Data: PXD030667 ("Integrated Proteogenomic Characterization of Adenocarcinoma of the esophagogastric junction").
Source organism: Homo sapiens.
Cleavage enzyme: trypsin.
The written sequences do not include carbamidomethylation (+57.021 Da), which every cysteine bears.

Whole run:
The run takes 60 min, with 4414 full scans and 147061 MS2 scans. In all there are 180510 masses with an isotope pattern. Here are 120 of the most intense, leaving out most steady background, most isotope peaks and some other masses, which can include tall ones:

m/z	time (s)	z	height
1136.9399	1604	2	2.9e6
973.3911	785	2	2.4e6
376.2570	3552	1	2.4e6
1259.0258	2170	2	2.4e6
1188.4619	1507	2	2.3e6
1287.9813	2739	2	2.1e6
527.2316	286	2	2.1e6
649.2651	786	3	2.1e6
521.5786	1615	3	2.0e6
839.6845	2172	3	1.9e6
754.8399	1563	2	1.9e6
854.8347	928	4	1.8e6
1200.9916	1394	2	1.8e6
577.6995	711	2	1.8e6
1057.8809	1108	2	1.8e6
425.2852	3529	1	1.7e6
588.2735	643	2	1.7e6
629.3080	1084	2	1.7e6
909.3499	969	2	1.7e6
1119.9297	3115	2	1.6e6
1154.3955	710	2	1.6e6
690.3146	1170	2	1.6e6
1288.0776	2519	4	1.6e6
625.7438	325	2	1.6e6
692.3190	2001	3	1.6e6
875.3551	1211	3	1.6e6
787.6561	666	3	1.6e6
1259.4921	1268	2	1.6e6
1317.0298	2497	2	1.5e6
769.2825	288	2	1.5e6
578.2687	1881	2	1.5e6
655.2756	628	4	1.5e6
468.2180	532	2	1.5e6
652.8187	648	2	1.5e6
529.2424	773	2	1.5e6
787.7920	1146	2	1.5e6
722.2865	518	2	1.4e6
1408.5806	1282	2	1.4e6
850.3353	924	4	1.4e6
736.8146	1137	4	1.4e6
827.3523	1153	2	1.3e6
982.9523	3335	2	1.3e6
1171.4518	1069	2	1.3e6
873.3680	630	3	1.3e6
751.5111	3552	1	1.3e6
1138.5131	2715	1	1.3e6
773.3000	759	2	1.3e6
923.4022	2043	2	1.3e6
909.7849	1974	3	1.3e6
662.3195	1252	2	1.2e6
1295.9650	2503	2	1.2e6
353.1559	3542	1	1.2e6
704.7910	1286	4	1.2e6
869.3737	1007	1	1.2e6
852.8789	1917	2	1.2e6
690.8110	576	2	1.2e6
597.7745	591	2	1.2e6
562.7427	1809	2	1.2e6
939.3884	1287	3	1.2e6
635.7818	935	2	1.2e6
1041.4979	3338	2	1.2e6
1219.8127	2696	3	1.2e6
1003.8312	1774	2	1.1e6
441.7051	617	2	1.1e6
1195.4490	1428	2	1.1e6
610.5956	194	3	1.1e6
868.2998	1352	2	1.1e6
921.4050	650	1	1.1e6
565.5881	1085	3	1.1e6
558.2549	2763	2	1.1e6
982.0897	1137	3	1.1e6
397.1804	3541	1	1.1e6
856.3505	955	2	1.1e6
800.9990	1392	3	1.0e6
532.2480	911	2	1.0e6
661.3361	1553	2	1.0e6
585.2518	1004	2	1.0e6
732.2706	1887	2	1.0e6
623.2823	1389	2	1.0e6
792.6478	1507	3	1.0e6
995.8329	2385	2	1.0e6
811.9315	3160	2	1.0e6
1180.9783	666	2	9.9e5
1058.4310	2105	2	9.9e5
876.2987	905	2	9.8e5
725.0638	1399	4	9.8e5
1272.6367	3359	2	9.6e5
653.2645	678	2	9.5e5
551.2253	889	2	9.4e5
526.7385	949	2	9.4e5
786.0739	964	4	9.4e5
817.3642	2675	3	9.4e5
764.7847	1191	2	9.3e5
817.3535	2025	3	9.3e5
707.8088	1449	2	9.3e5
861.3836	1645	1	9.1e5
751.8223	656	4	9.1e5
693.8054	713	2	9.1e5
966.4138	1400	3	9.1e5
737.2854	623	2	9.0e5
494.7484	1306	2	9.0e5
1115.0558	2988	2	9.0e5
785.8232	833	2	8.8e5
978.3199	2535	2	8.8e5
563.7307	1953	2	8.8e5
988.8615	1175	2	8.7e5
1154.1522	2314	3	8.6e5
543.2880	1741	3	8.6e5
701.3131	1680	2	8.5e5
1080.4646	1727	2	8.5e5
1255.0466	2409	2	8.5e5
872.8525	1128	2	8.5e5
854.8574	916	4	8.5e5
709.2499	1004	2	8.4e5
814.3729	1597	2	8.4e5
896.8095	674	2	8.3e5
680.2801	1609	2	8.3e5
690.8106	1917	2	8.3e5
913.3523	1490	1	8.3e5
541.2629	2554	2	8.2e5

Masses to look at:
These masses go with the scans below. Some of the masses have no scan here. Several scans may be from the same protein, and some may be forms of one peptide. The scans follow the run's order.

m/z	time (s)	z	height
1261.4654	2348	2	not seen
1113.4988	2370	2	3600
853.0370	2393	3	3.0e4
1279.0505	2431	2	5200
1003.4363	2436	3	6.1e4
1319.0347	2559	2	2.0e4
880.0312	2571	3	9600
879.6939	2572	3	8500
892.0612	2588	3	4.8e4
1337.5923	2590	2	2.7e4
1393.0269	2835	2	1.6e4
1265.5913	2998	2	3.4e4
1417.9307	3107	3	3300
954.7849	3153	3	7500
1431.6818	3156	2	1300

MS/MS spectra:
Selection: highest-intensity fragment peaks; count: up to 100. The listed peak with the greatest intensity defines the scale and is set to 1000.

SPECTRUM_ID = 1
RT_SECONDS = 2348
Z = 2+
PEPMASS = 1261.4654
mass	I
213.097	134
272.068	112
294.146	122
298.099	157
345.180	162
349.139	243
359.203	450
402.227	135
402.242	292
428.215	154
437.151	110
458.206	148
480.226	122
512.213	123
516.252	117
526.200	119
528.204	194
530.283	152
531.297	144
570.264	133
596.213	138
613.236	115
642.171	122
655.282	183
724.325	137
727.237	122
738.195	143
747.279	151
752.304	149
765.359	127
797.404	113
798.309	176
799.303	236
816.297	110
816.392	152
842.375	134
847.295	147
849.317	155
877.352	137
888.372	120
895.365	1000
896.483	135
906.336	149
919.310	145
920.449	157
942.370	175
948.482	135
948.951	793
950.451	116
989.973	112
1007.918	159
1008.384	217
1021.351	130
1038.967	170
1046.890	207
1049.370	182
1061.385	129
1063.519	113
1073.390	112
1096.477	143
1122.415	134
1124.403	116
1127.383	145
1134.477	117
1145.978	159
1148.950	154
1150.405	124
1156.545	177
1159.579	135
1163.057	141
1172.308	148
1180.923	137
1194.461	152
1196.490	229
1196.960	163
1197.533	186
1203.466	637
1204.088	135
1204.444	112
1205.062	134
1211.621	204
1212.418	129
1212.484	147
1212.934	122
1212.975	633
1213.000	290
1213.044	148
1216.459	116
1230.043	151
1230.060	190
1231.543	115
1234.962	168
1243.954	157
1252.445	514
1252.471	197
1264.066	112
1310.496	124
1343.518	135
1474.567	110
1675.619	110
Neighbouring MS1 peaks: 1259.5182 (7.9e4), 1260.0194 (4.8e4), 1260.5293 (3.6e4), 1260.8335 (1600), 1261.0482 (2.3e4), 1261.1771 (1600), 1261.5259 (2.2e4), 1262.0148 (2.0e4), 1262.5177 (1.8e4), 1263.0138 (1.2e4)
Peak identities: y3 +PSR 359.20 | y4 +S(+79.97) 526.20 | y5 +S 613.24 | y7 +GQ 798.31 | y8 +P 895.37 | y10 +WM 1212.48 | y14 1675.62 | b7 847.30 | b9 +SD 1049.37 | b10 +T 1150.41 | y5-NH3 596.21 | y8-H2O 877.35 | y9-H2O 1008.38 | y10-H2O 1194.46 | b2-H2O 272.07 | a10 1122.42 | prec-H2O++ 1252.47
What it could be:
  ECSEFGHSDTCWMPGQSS(+79.97)PSR (98%)
Protein: Isoform 2 of Protocadherin-1 (PCDH1, Q08174-2)

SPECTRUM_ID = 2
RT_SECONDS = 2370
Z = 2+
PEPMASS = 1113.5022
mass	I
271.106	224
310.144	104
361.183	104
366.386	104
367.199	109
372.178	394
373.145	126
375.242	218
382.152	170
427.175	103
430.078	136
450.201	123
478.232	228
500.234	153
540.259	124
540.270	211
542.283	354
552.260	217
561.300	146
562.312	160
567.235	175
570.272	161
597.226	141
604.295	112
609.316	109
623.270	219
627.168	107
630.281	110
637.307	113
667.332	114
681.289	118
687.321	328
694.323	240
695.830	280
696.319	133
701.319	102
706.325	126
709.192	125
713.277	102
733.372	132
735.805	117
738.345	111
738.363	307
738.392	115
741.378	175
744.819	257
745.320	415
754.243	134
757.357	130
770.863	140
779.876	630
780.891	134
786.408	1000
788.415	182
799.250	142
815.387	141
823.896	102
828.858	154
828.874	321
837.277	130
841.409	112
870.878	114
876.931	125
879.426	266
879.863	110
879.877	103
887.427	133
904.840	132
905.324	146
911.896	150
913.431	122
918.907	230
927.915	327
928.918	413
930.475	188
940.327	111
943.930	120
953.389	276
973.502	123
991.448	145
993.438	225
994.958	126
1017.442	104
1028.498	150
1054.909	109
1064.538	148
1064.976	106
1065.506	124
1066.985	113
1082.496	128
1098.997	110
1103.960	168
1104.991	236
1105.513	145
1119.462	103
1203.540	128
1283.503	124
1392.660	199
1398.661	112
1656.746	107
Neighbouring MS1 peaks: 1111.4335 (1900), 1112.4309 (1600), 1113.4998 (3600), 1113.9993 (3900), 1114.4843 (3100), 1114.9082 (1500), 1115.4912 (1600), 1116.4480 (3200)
Peak identities: y3 +SLR 375.24 | y5 +AD 561.30 | y7 +PQ 786.41 | y13++ 744.82 | y15 +PA 1656.75 | y15++ 828.87 | y17++ +PT 927.92 | b3 +LEE 372.18 | b5 +PT 570.27 | b6 +P 667.33 | b7 +A 738.36 | y10-H3PO4 1105.51 | y13-H3PO4++ 695.83 | y13-H2O++ 735.81 | y15-H3PO4++ 779.88 | y16-NH3++ 870.88 | y17-H2O++ 918.91 | b5-H2O 552.26 | a5 542.28 | prec-NH3++ 1104.99 | internal PTPA 367.20 | y13++ M+1 745.32
What it could be:
  LEEPTPAPSTSYS(+79.97)PQADSLR (75%)
  LEEPTPAPSTS(+79.97)YSPQADSLR (10%)
The fragments leave the site open.
Protein: Tight junction protein 1 (TJP1, Q07157)

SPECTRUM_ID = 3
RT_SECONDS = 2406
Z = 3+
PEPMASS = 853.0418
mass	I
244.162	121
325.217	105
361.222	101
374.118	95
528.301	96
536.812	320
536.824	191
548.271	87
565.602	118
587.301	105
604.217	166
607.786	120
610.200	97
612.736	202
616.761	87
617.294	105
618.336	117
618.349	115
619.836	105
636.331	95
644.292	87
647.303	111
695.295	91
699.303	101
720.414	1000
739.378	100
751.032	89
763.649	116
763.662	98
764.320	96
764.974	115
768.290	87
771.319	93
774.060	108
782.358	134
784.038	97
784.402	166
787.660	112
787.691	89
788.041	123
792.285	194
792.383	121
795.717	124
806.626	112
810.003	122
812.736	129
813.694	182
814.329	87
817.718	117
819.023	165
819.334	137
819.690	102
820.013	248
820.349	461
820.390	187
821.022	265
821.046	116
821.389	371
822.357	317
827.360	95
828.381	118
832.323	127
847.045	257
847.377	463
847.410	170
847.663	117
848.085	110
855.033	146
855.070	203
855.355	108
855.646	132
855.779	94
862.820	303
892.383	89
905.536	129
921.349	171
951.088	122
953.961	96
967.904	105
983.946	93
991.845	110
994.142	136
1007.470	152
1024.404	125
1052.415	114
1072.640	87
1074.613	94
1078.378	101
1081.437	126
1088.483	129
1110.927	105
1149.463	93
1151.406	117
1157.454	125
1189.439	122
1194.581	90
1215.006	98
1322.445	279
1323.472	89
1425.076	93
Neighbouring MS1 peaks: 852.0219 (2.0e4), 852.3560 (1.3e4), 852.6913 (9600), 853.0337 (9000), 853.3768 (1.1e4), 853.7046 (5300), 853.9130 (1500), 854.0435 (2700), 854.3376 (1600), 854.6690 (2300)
Peak identities: y2 +PK 244.16 | y6 720.41 | y10++ 536.81 | y11++ +Y 618.35 | b9 1078.38 | b11 +ED 1322.45 | y10-NH3++ 528.30 | y18-NH3++ 1007.47 | prec-H3PO4+++ 820.39 | prec-H2O+++ 847.05 | prec-NH3+++ 847.38
What it could be:
  VPSY(+79.97)DSFDSEDYPAALPNHKPK (20%)
  VPS(+79.97)YDSFDSEDYPAALPNHKPK (15%)
  VPSYDS(+79.97)FDSEDYPAALPNHKPK (10%)
  VPSYDSFDS(+79.97)EDYPAALPNHKPK (10%)
The fragments leave the site open.
Protein: Protein C-ets-1 (ETS1, P14921), if the peptide is right

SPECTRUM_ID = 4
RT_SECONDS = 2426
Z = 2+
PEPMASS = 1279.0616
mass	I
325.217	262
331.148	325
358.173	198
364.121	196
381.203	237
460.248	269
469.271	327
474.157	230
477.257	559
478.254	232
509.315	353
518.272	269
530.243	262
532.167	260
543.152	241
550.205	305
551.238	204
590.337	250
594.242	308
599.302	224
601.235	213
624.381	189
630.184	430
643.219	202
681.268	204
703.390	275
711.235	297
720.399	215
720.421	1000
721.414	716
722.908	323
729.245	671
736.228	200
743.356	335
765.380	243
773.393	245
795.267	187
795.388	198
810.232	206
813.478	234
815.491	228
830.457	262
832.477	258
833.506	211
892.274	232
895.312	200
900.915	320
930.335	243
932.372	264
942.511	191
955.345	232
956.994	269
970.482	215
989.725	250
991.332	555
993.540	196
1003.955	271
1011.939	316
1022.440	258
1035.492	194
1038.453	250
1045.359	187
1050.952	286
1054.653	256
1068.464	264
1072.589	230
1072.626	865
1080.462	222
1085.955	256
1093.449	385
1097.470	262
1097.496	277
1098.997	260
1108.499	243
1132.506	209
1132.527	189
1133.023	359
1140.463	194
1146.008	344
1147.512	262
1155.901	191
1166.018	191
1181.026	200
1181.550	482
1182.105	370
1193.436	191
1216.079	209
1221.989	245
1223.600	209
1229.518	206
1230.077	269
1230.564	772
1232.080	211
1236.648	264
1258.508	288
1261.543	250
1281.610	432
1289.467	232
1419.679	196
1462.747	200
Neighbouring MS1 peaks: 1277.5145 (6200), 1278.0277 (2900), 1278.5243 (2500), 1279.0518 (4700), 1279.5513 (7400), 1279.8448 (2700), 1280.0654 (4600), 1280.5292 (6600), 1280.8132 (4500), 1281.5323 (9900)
Peak identities: y4 509.32 | y6 +PN 720.42 | y7 +L 833.51 | y10 +PAA 1072.63 | y20++ 1181.03 | y21++ +P 1229.52 | b6 729.25 | b8 +FD 991.33 | b19++ 1093.45 | y6-NH3 703.39 | y13-NH3 1462.75 | b6-H2O 711.24 | prec-H3PO4++ 1230.08
What it could be:
  VPSY(+79.97)DSFDSEDYPAALPNHKPK (65%)
  VPS(+79.97)YDSFDSEDYPAALPNHKPK (20%)
  VPSYDS(+79.97)FDSEDYPAALPNHKPK (5%)
The fragments leave the site open.
Protein: Protein C-ets-1 (ETS1, P14921)

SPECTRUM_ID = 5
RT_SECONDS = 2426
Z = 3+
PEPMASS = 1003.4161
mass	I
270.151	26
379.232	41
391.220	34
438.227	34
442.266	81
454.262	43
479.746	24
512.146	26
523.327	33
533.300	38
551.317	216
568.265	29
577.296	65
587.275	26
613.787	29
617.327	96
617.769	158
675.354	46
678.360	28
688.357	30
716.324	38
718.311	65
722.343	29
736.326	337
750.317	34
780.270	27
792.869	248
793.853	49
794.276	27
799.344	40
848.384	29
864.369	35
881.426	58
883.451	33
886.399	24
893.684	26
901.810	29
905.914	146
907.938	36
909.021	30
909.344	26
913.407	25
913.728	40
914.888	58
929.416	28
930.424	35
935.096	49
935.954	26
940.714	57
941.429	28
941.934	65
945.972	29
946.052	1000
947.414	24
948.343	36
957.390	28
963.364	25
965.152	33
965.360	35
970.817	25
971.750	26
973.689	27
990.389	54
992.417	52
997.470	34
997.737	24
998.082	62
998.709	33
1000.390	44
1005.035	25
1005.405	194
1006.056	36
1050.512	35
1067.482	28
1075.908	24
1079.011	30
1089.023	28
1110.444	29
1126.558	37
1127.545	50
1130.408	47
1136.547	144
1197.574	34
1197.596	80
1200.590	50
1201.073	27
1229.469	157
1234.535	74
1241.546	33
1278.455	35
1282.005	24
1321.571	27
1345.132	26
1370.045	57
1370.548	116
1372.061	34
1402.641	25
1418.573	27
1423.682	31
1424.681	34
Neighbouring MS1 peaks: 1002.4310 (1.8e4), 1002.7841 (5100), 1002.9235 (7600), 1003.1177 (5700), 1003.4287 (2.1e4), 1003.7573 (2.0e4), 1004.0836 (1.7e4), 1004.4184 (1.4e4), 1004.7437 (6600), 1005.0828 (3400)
Peak identities: y10 1241.55 | y12++ +EE 750.32 | y18++ 1130.41 | y20++ +PT 1229.47 | y23++ +PAL 1370.05 | y24++ +P 1418.57 | y24+++ 946.05 | b5 438.23 | b6 +L 551.32 | b6-H2O 533.30 | b20-NH3++ 1110.44 | prec-NH3+++ 997.74 | y23++ M+1 1370.55
What it could be:
  TAPPALPTGY(+79.97)DSEEEEESRPMSYDEK (70%)
  TAPPALPTGYDS(+79.97)EEEEESRPMSYDEK (10%)
The fragments leave the site open.
Protein: Bromodomain-containing protein 2 (BRD2, P25440)

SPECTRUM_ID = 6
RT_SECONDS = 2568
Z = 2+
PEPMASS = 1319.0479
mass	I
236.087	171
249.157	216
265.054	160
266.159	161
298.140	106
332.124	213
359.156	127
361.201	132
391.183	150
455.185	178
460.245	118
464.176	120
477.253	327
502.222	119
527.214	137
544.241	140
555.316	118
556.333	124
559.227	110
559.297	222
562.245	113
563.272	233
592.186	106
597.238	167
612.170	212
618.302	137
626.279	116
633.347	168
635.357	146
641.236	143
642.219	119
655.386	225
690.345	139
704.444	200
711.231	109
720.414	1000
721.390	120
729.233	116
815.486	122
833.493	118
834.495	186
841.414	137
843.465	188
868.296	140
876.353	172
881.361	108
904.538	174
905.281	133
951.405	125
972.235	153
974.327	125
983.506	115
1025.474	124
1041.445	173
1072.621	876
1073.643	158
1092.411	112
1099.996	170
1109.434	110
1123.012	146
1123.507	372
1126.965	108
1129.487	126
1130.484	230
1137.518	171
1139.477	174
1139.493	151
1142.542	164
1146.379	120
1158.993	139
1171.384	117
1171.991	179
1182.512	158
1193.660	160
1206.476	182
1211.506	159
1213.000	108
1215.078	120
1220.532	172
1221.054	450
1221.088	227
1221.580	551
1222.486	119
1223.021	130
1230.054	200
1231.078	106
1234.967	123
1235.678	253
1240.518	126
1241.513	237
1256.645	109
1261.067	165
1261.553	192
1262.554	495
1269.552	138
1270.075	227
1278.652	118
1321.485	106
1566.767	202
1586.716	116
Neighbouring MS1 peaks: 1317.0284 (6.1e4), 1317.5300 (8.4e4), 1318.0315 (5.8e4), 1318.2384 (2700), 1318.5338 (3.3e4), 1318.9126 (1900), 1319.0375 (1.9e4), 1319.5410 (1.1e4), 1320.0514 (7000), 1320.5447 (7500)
Peak identities: y6 720.41 | y7 +L 833.49 | y8 +A 904.54 | y10 +PA 1072.62 | y11 +Y 1235.68 | y14 +SED 1566.77 | y15++ +D 841.41 | b5 642.22 | y20-H3PO4++ 1171.99 | y21-H3PO4++ 1220.53 | b5-H3PO4 544.24 | b6-H3PO4 711.23 | prec-H3PO4++ 1270.08 | internal PNHK 477.25
What it could be:
  VPS(+79.97)YDS(+79.97)FDSEDYPAALPNHKPK (80%)
  VPSY(+79.97)DS(+79.97)FDSEDYPAALPNHKPK (5%)
  VPS(+79.97)YDSFDS(+79.97)EDYPAALPNHKPK (5%)
The fragments leave the site open.
Protein: Protein C-ets-1 (ETS1, P14921)

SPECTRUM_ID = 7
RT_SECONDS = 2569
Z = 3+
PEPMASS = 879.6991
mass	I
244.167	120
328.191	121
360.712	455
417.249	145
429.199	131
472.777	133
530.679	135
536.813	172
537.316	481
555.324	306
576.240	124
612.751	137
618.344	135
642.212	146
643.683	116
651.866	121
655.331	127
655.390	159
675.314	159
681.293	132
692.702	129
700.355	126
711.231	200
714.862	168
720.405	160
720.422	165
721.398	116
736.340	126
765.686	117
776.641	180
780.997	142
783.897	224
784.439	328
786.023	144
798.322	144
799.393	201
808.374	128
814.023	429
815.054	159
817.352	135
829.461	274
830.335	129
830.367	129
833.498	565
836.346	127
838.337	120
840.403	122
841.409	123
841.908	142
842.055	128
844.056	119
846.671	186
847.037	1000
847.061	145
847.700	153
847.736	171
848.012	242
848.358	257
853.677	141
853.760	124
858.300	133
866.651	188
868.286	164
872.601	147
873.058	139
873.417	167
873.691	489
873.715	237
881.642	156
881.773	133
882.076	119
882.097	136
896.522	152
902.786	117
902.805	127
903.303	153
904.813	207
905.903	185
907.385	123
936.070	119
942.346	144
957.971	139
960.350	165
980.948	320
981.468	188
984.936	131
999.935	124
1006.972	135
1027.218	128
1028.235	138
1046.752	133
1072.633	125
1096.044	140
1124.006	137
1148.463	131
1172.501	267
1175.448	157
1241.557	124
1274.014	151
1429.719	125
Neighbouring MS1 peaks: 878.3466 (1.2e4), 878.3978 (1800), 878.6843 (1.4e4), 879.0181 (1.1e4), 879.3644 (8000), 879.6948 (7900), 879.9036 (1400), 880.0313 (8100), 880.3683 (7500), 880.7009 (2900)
Peak identities: y2 +PK 244.17 | y6 720.42 | y6++ 360.71 | y7 +L 833.50 | y7++ 417.25 | y10 +PAA 1072.63 | y10++ 536.81 | y11++ +Y 618.34 | y14++ +SED 783.90 | y15++ +D 841.41 | b5 642.21 | y18-H3PO4++ 1006.97 | b6-H3PO4 711.23 | b7-H3PO4 858.30 | b20-H3PO4++ 1148.46 | prec-H3PO4+++ 847.04 | prec-H2O+++ 873.69 | y15++ M+1 841.91
What it could be:
  VPS(+79.97)YDS(+79.97)FDSEDYPAALPNHKPK (50%)
  VPSY(+79.97)DS(+79.97)FDSEDYPAALPNHKPK (35%)
The fragments leave the site open.
Protein: Protein C-ets-1 (ETS1, P14921)

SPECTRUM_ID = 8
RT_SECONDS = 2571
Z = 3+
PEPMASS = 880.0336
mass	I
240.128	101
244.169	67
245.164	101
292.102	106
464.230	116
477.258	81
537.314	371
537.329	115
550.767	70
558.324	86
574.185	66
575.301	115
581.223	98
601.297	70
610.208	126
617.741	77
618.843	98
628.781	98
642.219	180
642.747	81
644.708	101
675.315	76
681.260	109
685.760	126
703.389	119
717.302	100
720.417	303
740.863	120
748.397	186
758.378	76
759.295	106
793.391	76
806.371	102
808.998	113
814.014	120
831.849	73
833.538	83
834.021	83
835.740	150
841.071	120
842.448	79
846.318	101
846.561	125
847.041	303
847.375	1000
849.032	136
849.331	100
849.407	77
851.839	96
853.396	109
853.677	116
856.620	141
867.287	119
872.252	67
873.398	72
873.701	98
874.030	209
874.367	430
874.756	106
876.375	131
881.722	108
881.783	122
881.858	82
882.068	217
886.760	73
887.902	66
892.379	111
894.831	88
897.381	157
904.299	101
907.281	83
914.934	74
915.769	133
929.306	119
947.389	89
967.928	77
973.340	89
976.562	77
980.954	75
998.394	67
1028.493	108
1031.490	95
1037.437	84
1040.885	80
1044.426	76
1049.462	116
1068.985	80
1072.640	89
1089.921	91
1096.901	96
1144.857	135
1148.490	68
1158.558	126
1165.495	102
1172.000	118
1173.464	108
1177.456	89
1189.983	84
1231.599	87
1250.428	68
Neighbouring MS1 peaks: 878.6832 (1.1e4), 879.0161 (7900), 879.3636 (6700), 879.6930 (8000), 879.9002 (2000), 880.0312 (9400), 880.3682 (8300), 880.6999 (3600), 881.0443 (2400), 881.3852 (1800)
Peak identities: y2 +PK 244.17 | y6 720.42 | y10 1072.64 | y16++ 914.93 | y19++ +Y(+79.97)DS(+79.97) 1177.46 | b5 642.22 | y6-NH3 703.39 | y20-H3PO4++ 1172.00 | b8-H3PO4 973.34 | b20-H3PO4++ 1148.49 | prec-H3PO4+++ 847.04 | prec-H2O+++ 873.70 | prec-NH3+++ 874.03 | prec-H3PO4+++ M+1 847.38 | prec-NH3+++ M+1 874.37
What it could be:
  VPSY(+79.97)DS(+79.97)FDSEDYPAALPNHKPK picked at isotope +1 (25%)
  VPS(+79.97)YDS(+79.97)FDSEDYPAALPNHKPK picked at isotope +1 (20%)
  VPSY(+79.97)DSFDS(+79.97)EDYPAALPNHKPK picked at isotope +1 (10%)
  VPS(+79.97)YDSFDS(+79.97)EDYPAALPNHKPK picked at isotope +1 (5%)
The fragments leave the site open.
Protein: Protein C-ets-1 (ETS1, P14921), if the peptide is right

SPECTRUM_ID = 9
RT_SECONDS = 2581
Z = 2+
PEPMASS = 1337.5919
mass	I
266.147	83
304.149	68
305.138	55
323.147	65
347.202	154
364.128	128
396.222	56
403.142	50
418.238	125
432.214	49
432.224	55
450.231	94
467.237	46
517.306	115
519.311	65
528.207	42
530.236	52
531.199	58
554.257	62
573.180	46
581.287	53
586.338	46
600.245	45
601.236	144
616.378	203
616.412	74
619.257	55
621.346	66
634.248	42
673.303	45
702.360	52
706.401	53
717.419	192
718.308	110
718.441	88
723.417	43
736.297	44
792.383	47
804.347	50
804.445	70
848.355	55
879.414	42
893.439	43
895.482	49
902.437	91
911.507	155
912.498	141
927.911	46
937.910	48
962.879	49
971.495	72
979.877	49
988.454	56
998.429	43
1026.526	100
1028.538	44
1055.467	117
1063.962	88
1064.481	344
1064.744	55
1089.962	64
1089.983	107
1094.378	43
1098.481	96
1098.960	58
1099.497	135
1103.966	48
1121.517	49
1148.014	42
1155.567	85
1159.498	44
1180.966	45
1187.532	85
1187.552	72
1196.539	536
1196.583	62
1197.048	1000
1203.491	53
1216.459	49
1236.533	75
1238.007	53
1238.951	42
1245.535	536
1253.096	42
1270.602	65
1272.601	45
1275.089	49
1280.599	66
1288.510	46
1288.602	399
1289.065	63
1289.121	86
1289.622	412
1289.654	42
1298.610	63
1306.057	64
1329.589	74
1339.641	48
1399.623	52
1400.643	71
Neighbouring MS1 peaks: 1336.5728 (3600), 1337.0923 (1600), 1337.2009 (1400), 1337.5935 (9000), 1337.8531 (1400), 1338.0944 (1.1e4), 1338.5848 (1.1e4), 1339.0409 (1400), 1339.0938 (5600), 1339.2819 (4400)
Peak identities: y3 +TAR 347.20 | y4 +A 418.24 | y5 +V 517.31 | y6 +V 616.38 | y7 +T 717.42 | y9 +GH 911.51 | y10 +D 1026.53 | y11 +E 1155.57 | y12 +D 1270.60 | y13 +E 1399.62 | y20++ 1063.96 | y23++ +PVS(+79.97) 1245.54 | b9 902.44 | y17-NH3++ 927.91 | y20-NH3++ 1055.47 | y21-H3PO4++ 1098.48 | y22-H3PO4++ 1148.01 | y23-H3PO4++ 1196.54 | y23-H2O++ 1236.53 | y24-H3PO4++ 1253.10 | b5-H2O 530.24 | b9-H3PO4 804.45 | prec-H3PO4++ 1288.60 | y23-H3PO4++ M+1 1197.05
What it could be:
  AIPVS(+79.97)PSAVEEDEDEDGHTVVATAR (90%)
  AIPVSPS(+79.97)AVEEDEDEDGHTVVATAR (5%)
The fragments leave the site open.
Protein: Tight junction protein 1 (TJP1, Q07157)

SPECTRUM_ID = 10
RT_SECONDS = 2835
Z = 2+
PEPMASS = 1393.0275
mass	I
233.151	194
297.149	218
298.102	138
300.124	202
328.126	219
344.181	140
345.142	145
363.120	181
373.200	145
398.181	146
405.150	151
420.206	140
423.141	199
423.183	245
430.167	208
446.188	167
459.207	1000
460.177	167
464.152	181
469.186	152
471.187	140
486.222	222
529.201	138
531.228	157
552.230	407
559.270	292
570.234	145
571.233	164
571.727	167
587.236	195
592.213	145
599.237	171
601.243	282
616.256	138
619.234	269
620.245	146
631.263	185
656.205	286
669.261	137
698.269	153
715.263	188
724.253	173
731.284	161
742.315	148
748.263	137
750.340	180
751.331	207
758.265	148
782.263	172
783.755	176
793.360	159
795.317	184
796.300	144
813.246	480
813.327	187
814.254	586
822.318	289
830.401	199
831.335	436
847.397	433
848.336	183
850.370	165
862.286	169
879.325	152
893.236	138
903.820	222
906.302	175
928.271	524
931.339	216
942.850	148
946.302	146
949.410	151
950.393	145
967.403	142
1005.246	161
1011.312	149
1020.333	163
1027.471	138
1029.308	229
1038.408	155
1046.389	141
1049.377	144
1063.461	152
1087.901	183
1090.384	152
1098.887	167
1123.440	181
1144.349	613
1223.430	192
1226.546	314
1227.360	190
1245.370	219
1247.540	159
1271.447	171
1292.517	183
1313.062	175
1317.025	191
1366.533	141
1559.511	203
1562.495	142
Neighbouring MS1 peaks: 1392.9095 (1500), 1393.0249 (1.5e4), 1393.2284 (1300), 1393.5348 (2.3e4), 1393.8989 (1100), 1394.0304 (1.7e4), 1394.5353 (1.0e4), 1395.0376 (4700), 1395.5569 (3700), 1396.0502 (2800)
Peak identities: y2 +TL 233.15 | y7 847.40 | y9 +TD 1063.46 | y10 +Y 1226.55 | b6 813.25 | b7 +D 928.27 | b8 +T 1029.31 | b9 +D 1144.35 | b10 +T 1245.37 | b14 1559.51 | y3-H2O 344.18 | y4-H2O 459.21 | b6-H3PO4 715.26 | b8-H3PO4 931.34 | b8-H2O 1011.31 | b9-H3PO4 1046.39 | b10-H2O 1227.36 | b14-H3PO4++ 731.28 | b19-H3PO4++ 1049.38 | internal TDQ 345.14 | internal DQEL 486.22
What it could be:
  HTS(+79.97)DYEDTDTEGGAYTDQELDETL (50%)
  HT(+79.97)SDYEDTDTEGGAYTDQELDETL (25%)
  HTSDY(+79.97)EDTDTEGGAYTDQELDETL (15%)
The fragments leave the site open.
Protein: Tight junction protein 1 (TJP1, Q07157)

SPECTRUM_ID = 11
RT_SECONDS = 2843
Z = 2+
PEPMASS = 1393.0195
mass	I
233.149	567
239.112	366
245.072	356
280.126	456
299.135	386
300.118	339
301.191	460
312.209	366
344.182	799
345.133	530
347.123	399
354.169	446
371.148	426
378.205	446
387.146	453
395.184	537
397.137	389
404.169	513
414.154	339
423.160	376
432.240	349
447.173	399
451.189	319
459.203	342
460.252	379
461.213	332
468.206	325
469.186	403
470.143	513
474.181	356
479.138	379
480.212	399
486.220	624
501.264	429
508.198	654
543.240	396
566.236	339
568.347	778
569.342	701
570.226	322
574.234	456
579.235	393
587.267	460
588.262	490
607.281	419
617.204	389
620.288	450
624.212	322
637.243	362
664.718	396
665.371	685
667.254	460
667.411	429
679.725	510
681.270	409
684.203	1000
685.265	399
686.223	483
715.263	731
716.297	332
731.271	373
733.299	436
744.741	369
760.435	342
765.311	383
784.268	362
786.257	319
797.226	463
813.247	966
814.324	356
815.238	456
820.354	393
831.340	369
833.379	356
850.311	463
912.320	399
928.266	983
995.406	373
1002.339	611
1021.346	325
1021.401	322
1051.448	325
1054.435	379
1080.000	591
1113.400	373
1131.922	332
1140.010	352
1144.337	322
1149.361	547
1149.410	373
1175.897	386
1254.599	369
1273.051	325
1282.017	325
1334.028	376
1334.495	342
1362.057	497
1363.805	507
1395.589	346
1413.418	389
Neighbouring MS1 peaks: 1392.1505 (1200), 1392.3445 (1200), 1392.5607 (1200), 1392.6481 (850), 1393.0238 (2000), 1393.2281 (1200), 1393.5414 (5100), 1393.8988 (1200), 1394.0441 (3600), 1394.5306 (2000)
Peak identities: y2 +TL 233.15 | b2 +HT 239.11 | b5 +S(+79.97)DY 684.20 | b6 +E 813.25 | b7 +D 928.27 | b9 +TD 1144.34 | b13++ 744.74 | b16++ +AYT 912.32 | y3-H2O 344.18 | y4-H2O 459.20 | b4-H3PO4 423.16 | b6-H3PO4 715.26 | b12-H3PO4++ 667.25 | b14-H3PO4++ 731.27
What it could be:
  HTS(+79.97)DYEDTDTEGGAYTDQELDETL (80%)
  HT(+79.97)SDYEDTDTEGGAYTDQELDETL (10%)
The fragments leave the site open.
Protein: Tight junction protein 1 (TJP1, Q07157)

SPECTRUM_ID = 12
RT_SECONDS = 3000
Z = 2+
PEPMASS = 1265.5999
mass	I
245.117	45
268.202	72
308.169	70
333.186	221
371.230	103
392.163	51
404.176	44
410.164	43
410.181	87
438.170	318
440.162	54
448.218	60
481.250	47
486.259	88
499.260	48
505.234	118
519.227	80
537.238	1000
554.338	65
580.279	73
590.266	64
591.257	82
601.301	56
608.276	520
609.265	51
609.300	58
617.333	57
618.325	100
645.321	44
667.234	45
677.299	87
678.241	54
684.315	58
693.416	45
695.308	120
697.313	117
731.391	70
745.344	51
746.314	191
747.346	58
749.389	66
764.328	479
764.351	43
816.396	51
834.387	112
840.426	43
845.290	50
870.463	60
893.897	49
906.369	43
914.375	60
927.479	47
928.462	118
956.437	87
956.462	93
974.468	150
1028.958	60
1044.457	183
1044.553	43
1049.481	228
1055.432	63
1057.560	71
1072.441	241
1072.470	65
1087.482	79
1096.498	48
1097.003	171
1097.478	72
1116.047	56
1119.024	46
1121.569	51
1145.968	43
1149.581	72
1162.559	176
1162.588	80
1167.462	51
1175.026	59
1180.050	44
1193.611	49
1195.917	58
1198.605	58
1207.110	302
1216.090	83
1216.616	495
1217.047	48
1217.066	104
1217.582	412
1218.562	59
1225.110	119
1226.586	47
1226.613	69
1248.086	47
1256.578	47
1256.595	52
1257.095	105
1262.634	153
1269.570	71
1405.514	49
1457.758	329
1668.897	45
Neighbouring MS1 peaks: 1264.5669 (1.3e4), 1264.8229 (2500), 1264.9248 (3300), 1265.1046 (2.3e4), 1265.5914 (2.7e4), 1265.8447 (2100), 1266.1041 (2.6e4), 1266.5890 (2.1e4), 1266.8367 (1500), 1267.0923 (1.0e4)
Peak identities: none made
What it could be: not identified

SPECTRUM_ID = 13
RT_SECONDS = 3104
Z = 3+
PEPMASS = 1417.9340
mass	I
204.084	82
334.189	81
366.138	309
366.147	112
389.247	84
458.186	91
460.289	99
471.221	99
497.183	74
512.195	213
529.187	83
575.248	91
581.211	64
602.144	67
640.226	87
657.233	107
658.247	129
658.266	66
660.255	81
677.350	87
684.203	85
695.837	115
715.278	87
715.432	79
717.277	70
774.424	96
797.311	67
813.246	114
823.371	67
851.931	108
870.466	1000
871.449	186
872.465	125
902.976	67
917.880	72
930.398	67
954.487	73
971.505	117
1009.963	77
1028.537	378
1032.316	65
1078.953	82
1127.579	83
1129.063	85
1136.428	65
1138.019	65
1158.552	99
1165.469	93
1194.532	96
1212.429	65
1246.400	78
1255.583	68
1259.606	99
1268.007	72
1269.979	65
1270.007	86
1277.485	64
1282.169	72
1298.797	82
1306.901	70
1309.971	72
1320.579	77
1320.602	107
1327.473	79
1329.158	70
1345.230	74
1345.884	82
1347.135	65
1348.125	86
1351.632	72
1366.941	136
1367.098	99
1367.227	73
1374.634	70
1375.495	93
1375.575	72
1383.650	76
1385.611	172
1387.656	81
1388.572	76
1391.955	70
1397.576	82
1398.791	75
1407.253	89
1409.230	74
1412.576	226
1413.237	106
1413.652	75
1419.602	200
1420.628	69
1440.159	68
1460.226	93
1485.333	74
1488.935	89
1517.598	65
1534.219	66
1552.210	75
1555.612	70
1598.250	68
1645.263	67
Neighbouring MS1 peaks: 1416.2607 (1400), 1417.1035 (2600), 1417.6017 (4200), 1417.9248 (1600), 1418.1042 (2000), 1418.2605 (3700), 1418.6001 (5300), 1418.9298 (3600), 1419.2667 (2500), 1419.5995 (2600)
Peak identities: y3 +ITR 389.25 | y4 +A 460.29 | y8 870.47 | y9 +T 971.51 | y10 +G 1028.54 | y24++ 1347.14 | b5 684.20 | b6 +E 813.25 | b21++ 1212.43 | b23++ +ET 1327.47 | y9-NH3 954.49 | b24-NH3++ 1375.50 | internal NDEV 458.19
What it could be:
  HTSDY(+79.97)EDTDTEGGAYTDQELDETLNDEVGTPPESAITR (60%)
  HTS(+79.97)DYEDTDTEGGAYTDQELDETLNDEVGTPPESAITR (20%)
  HT(+79.97)SDYEDTDTEGGAYTDQELDETLNDEVGTPPESAITR (10%)
The fragments leave the site open.
Protein: Tight junction protein 1 (TJP1, Q07157)

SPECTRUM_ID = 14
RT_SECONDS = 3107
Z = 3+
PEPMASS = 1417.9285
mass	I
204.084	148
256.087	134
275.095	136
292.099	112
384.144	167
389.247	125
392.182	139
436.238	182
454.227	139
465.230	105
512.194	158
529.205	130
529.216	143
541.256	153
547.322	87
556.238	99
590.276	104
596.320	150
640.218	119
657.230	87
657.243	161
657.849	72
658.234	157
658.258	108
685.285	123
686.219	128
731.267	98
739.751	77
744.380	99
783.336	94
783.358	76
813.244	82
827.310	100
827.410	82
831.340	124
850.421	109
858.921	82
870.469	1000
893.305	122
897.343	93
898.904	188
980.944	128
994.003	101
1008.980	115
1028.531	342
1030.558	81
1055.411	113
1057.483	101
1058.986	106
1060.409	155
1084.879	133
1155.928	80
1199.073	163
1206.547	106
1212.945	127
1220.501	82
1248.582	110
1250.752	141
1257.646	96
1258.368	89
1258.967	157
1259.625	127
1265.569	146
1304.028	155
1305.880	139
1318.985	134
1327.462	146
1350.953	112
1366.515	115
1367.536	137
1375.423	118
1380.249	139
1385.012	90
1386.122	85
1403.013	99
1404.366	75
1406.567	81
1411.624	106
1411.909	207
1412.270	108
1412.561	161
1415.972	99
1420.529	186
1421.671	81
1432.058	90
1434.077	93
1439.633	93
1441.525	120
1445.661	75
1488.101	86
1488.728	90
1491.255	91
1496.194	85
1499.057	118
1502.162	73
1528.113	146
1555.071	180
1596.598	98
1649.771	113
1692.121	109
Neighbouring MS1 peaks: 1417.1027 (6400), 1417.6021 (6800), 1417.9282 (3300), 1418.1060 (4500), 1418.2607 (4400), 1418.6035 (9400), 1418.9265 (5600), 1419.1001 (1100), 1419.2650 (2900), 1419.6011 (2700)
Peak identities: y3 +ITR 389.25 | y5 +SA 547.32 | y8 +PPE 870.47 | y10 +GT 1028.53 | y16++ 850.42 | y23++ 1265.57 | y27++ 1439.63 | b6 813.24 | b23++ 1327.46 | y22-NH3++ 1206.55 | b14-H3PO4++ 731.27 | b23-NH3++ 1318.99 | b25-H2O++ 1432.06 | prec-H2O+++ 1411.91 | prec-NH3+++ 1412.27
What it could be:
  HTS(+79.97)DYEDTDTEGGAYTDQELDETLNDEVGTPPESAITR (30%)
  HTSDY(+79.97)EDTDTEGGAYTDQELDETLNDEVGTPPESAITR (15%)
  HT(+79.97)SDYEDTDTEGGAYTDQELDETLNDEVGTPPESAITR (15%)
The fragments leave the site open.
Protein: Tight junction protein 1 (TJP1, Q07157), if the peptide is right

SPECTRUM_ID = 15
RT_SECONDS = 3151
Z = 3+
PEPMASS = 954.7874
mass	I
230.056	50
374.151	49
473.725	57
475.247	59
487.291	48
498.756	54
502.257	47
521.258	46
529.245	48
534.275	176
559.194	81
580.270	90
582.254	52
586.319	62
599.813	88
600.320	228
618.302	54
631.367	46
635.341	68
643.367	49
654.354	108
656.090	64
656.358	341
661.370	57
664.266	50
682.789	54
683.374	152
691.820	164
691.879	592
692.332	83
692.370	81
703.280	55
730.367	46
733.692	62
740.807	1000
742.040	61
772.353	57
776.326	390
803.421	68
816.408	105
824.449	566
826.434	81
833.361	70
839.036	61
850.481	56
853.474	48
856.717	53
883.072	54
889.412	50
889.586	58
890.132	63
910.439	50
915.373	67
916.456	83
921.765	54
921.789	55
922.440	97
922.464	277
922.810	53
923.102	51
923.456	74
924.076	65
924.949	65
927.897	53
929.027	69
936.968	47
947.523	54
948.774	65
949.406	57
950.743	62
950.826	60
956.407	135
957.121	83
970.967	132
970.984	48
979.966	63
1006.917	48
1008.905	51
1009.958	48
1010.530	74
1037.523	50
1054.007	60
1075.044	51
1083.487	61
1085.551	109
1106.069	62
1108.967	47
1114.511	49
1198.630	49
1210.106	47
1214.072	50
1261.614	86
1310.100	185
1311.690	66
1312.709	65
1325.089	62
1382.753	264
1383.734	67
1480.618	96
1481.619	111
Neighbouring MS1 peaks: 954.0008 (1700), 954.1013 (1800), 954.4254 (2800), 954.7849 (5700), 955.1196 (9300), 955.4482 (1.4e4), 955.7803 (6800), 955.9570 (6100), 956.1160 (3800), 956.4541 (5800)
Peak identities: y8 824.45 | y11++ +PAS(+79.97) 580.27 | y14 +PGS(+79.97) 1480.62 | y14++ 740.81 | y15++ +A 776.33 | y17++ +IL 889.41 | b6 618.30 | b8 +PT 816.41 | b11 +PTA 1085.55 | b12 +I 1198.63 | b12++ 599.81 | b13 +L 1311.69 | b13++ 656.36 | b14 +A 1382.75 | b14++ 691.88 | b26++ 1310.10 | y14-H3PO4++ 691.82 | y22-NH3++ 1114.51 | b10-H2O++ 498.76 | b11-H2O++ 534.28 | b14-NH3++ 683.37 | b17-H3PO4++ 803.42 | b20-H3PO4++ 970.97 | prec-H2O+++ 948.77 | y14 M+1 1481.62
What it could be:
  KADTTTPTPTAILAPGS(+79.97)PAS(+79.97)PPGSLEPK (90%)
Protein: Bromodomain-containing protein 2 (BRD2, P25440)

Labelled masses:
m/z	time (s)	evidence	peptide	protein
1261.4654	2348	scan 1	ECSEFGHSDTCWMPGQSS(+79.97)PSR	PCDH1
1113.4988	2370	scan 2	LEEPTPAPSTSYS(+79.97)PQADSLR (site uncertain)	TJP1
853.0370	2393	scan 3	VPSY(+79.97)DSFDSEDYPAALPNHKPK (only a guess)	ETS1, if the peptide is right
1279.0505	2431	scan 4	VPSY(+79.97)DSFDSEDYPAALPNHKPK (site uncertain)	ETS1
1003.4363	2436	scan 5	TAPPALPTGY(+79.97)DSEEEEESRPMSYDEK (site uncertain)	BRD2
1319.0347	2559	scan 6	VPS(+79.97)YDS(+79.97)FDSEDYPAALPNHKPK (site uncertain)	ETS1
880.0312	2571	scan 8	VPSY(+79.97)DS(+79.97)FDSEDYPAALPNHKPK picked at isotope +1 (only a guess)	ETS1, if the peptide is right
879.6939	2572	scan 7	VPS(+79.97)YDS(+79.97)FDSEDYPAALPNHKPK (site uncertain)	ETS1
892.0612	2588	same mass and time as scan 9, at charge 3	AIPVS(+79.97)PSAVEEDEDEDGHTVVATAR (site uncertain)	TJP1
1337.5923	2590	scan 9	AIPVS(+79.97)PSAVEEDEDEDGHTVVATAR (site uncertain)	TJP1
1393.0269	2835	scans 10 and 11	HTS(+79.97)DYEDTDTEGGAYTDQELDETL (site uncertain)	TJP1
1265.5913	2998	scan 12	unassigned	-
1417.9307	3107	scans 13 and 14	HTSDY(+79.97)EDTDTEGGAYTDQELDETLNDEVGTPPESAITR (site uncertain)	TJP1
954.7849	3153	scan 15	KADTTTPTPTAILAPGS(+79.97)PAS(+79.97)PPGSLEPK	BRD2
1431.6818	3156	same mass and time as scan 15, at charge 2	KADTTTPTPTAILAPGS(+79.97)PAS(+79.97)PPGSLEPK	BRD2

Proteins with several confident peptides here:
- Scans 2, 9, 10, 11 and 13: 4 peptides of Tight junction protein 1 (TJP1, Q07157). These scans cover residues 839-876, 956-975 and 1613-1637 of its 1748 residues. Scan 14 may belong here too.
- Scans 5 and 15: 2 peptides of Bromodomain-containing protein 2 (BRD2, P25440). These scans cover residues 282-309 and 622-647 of its 801 residues.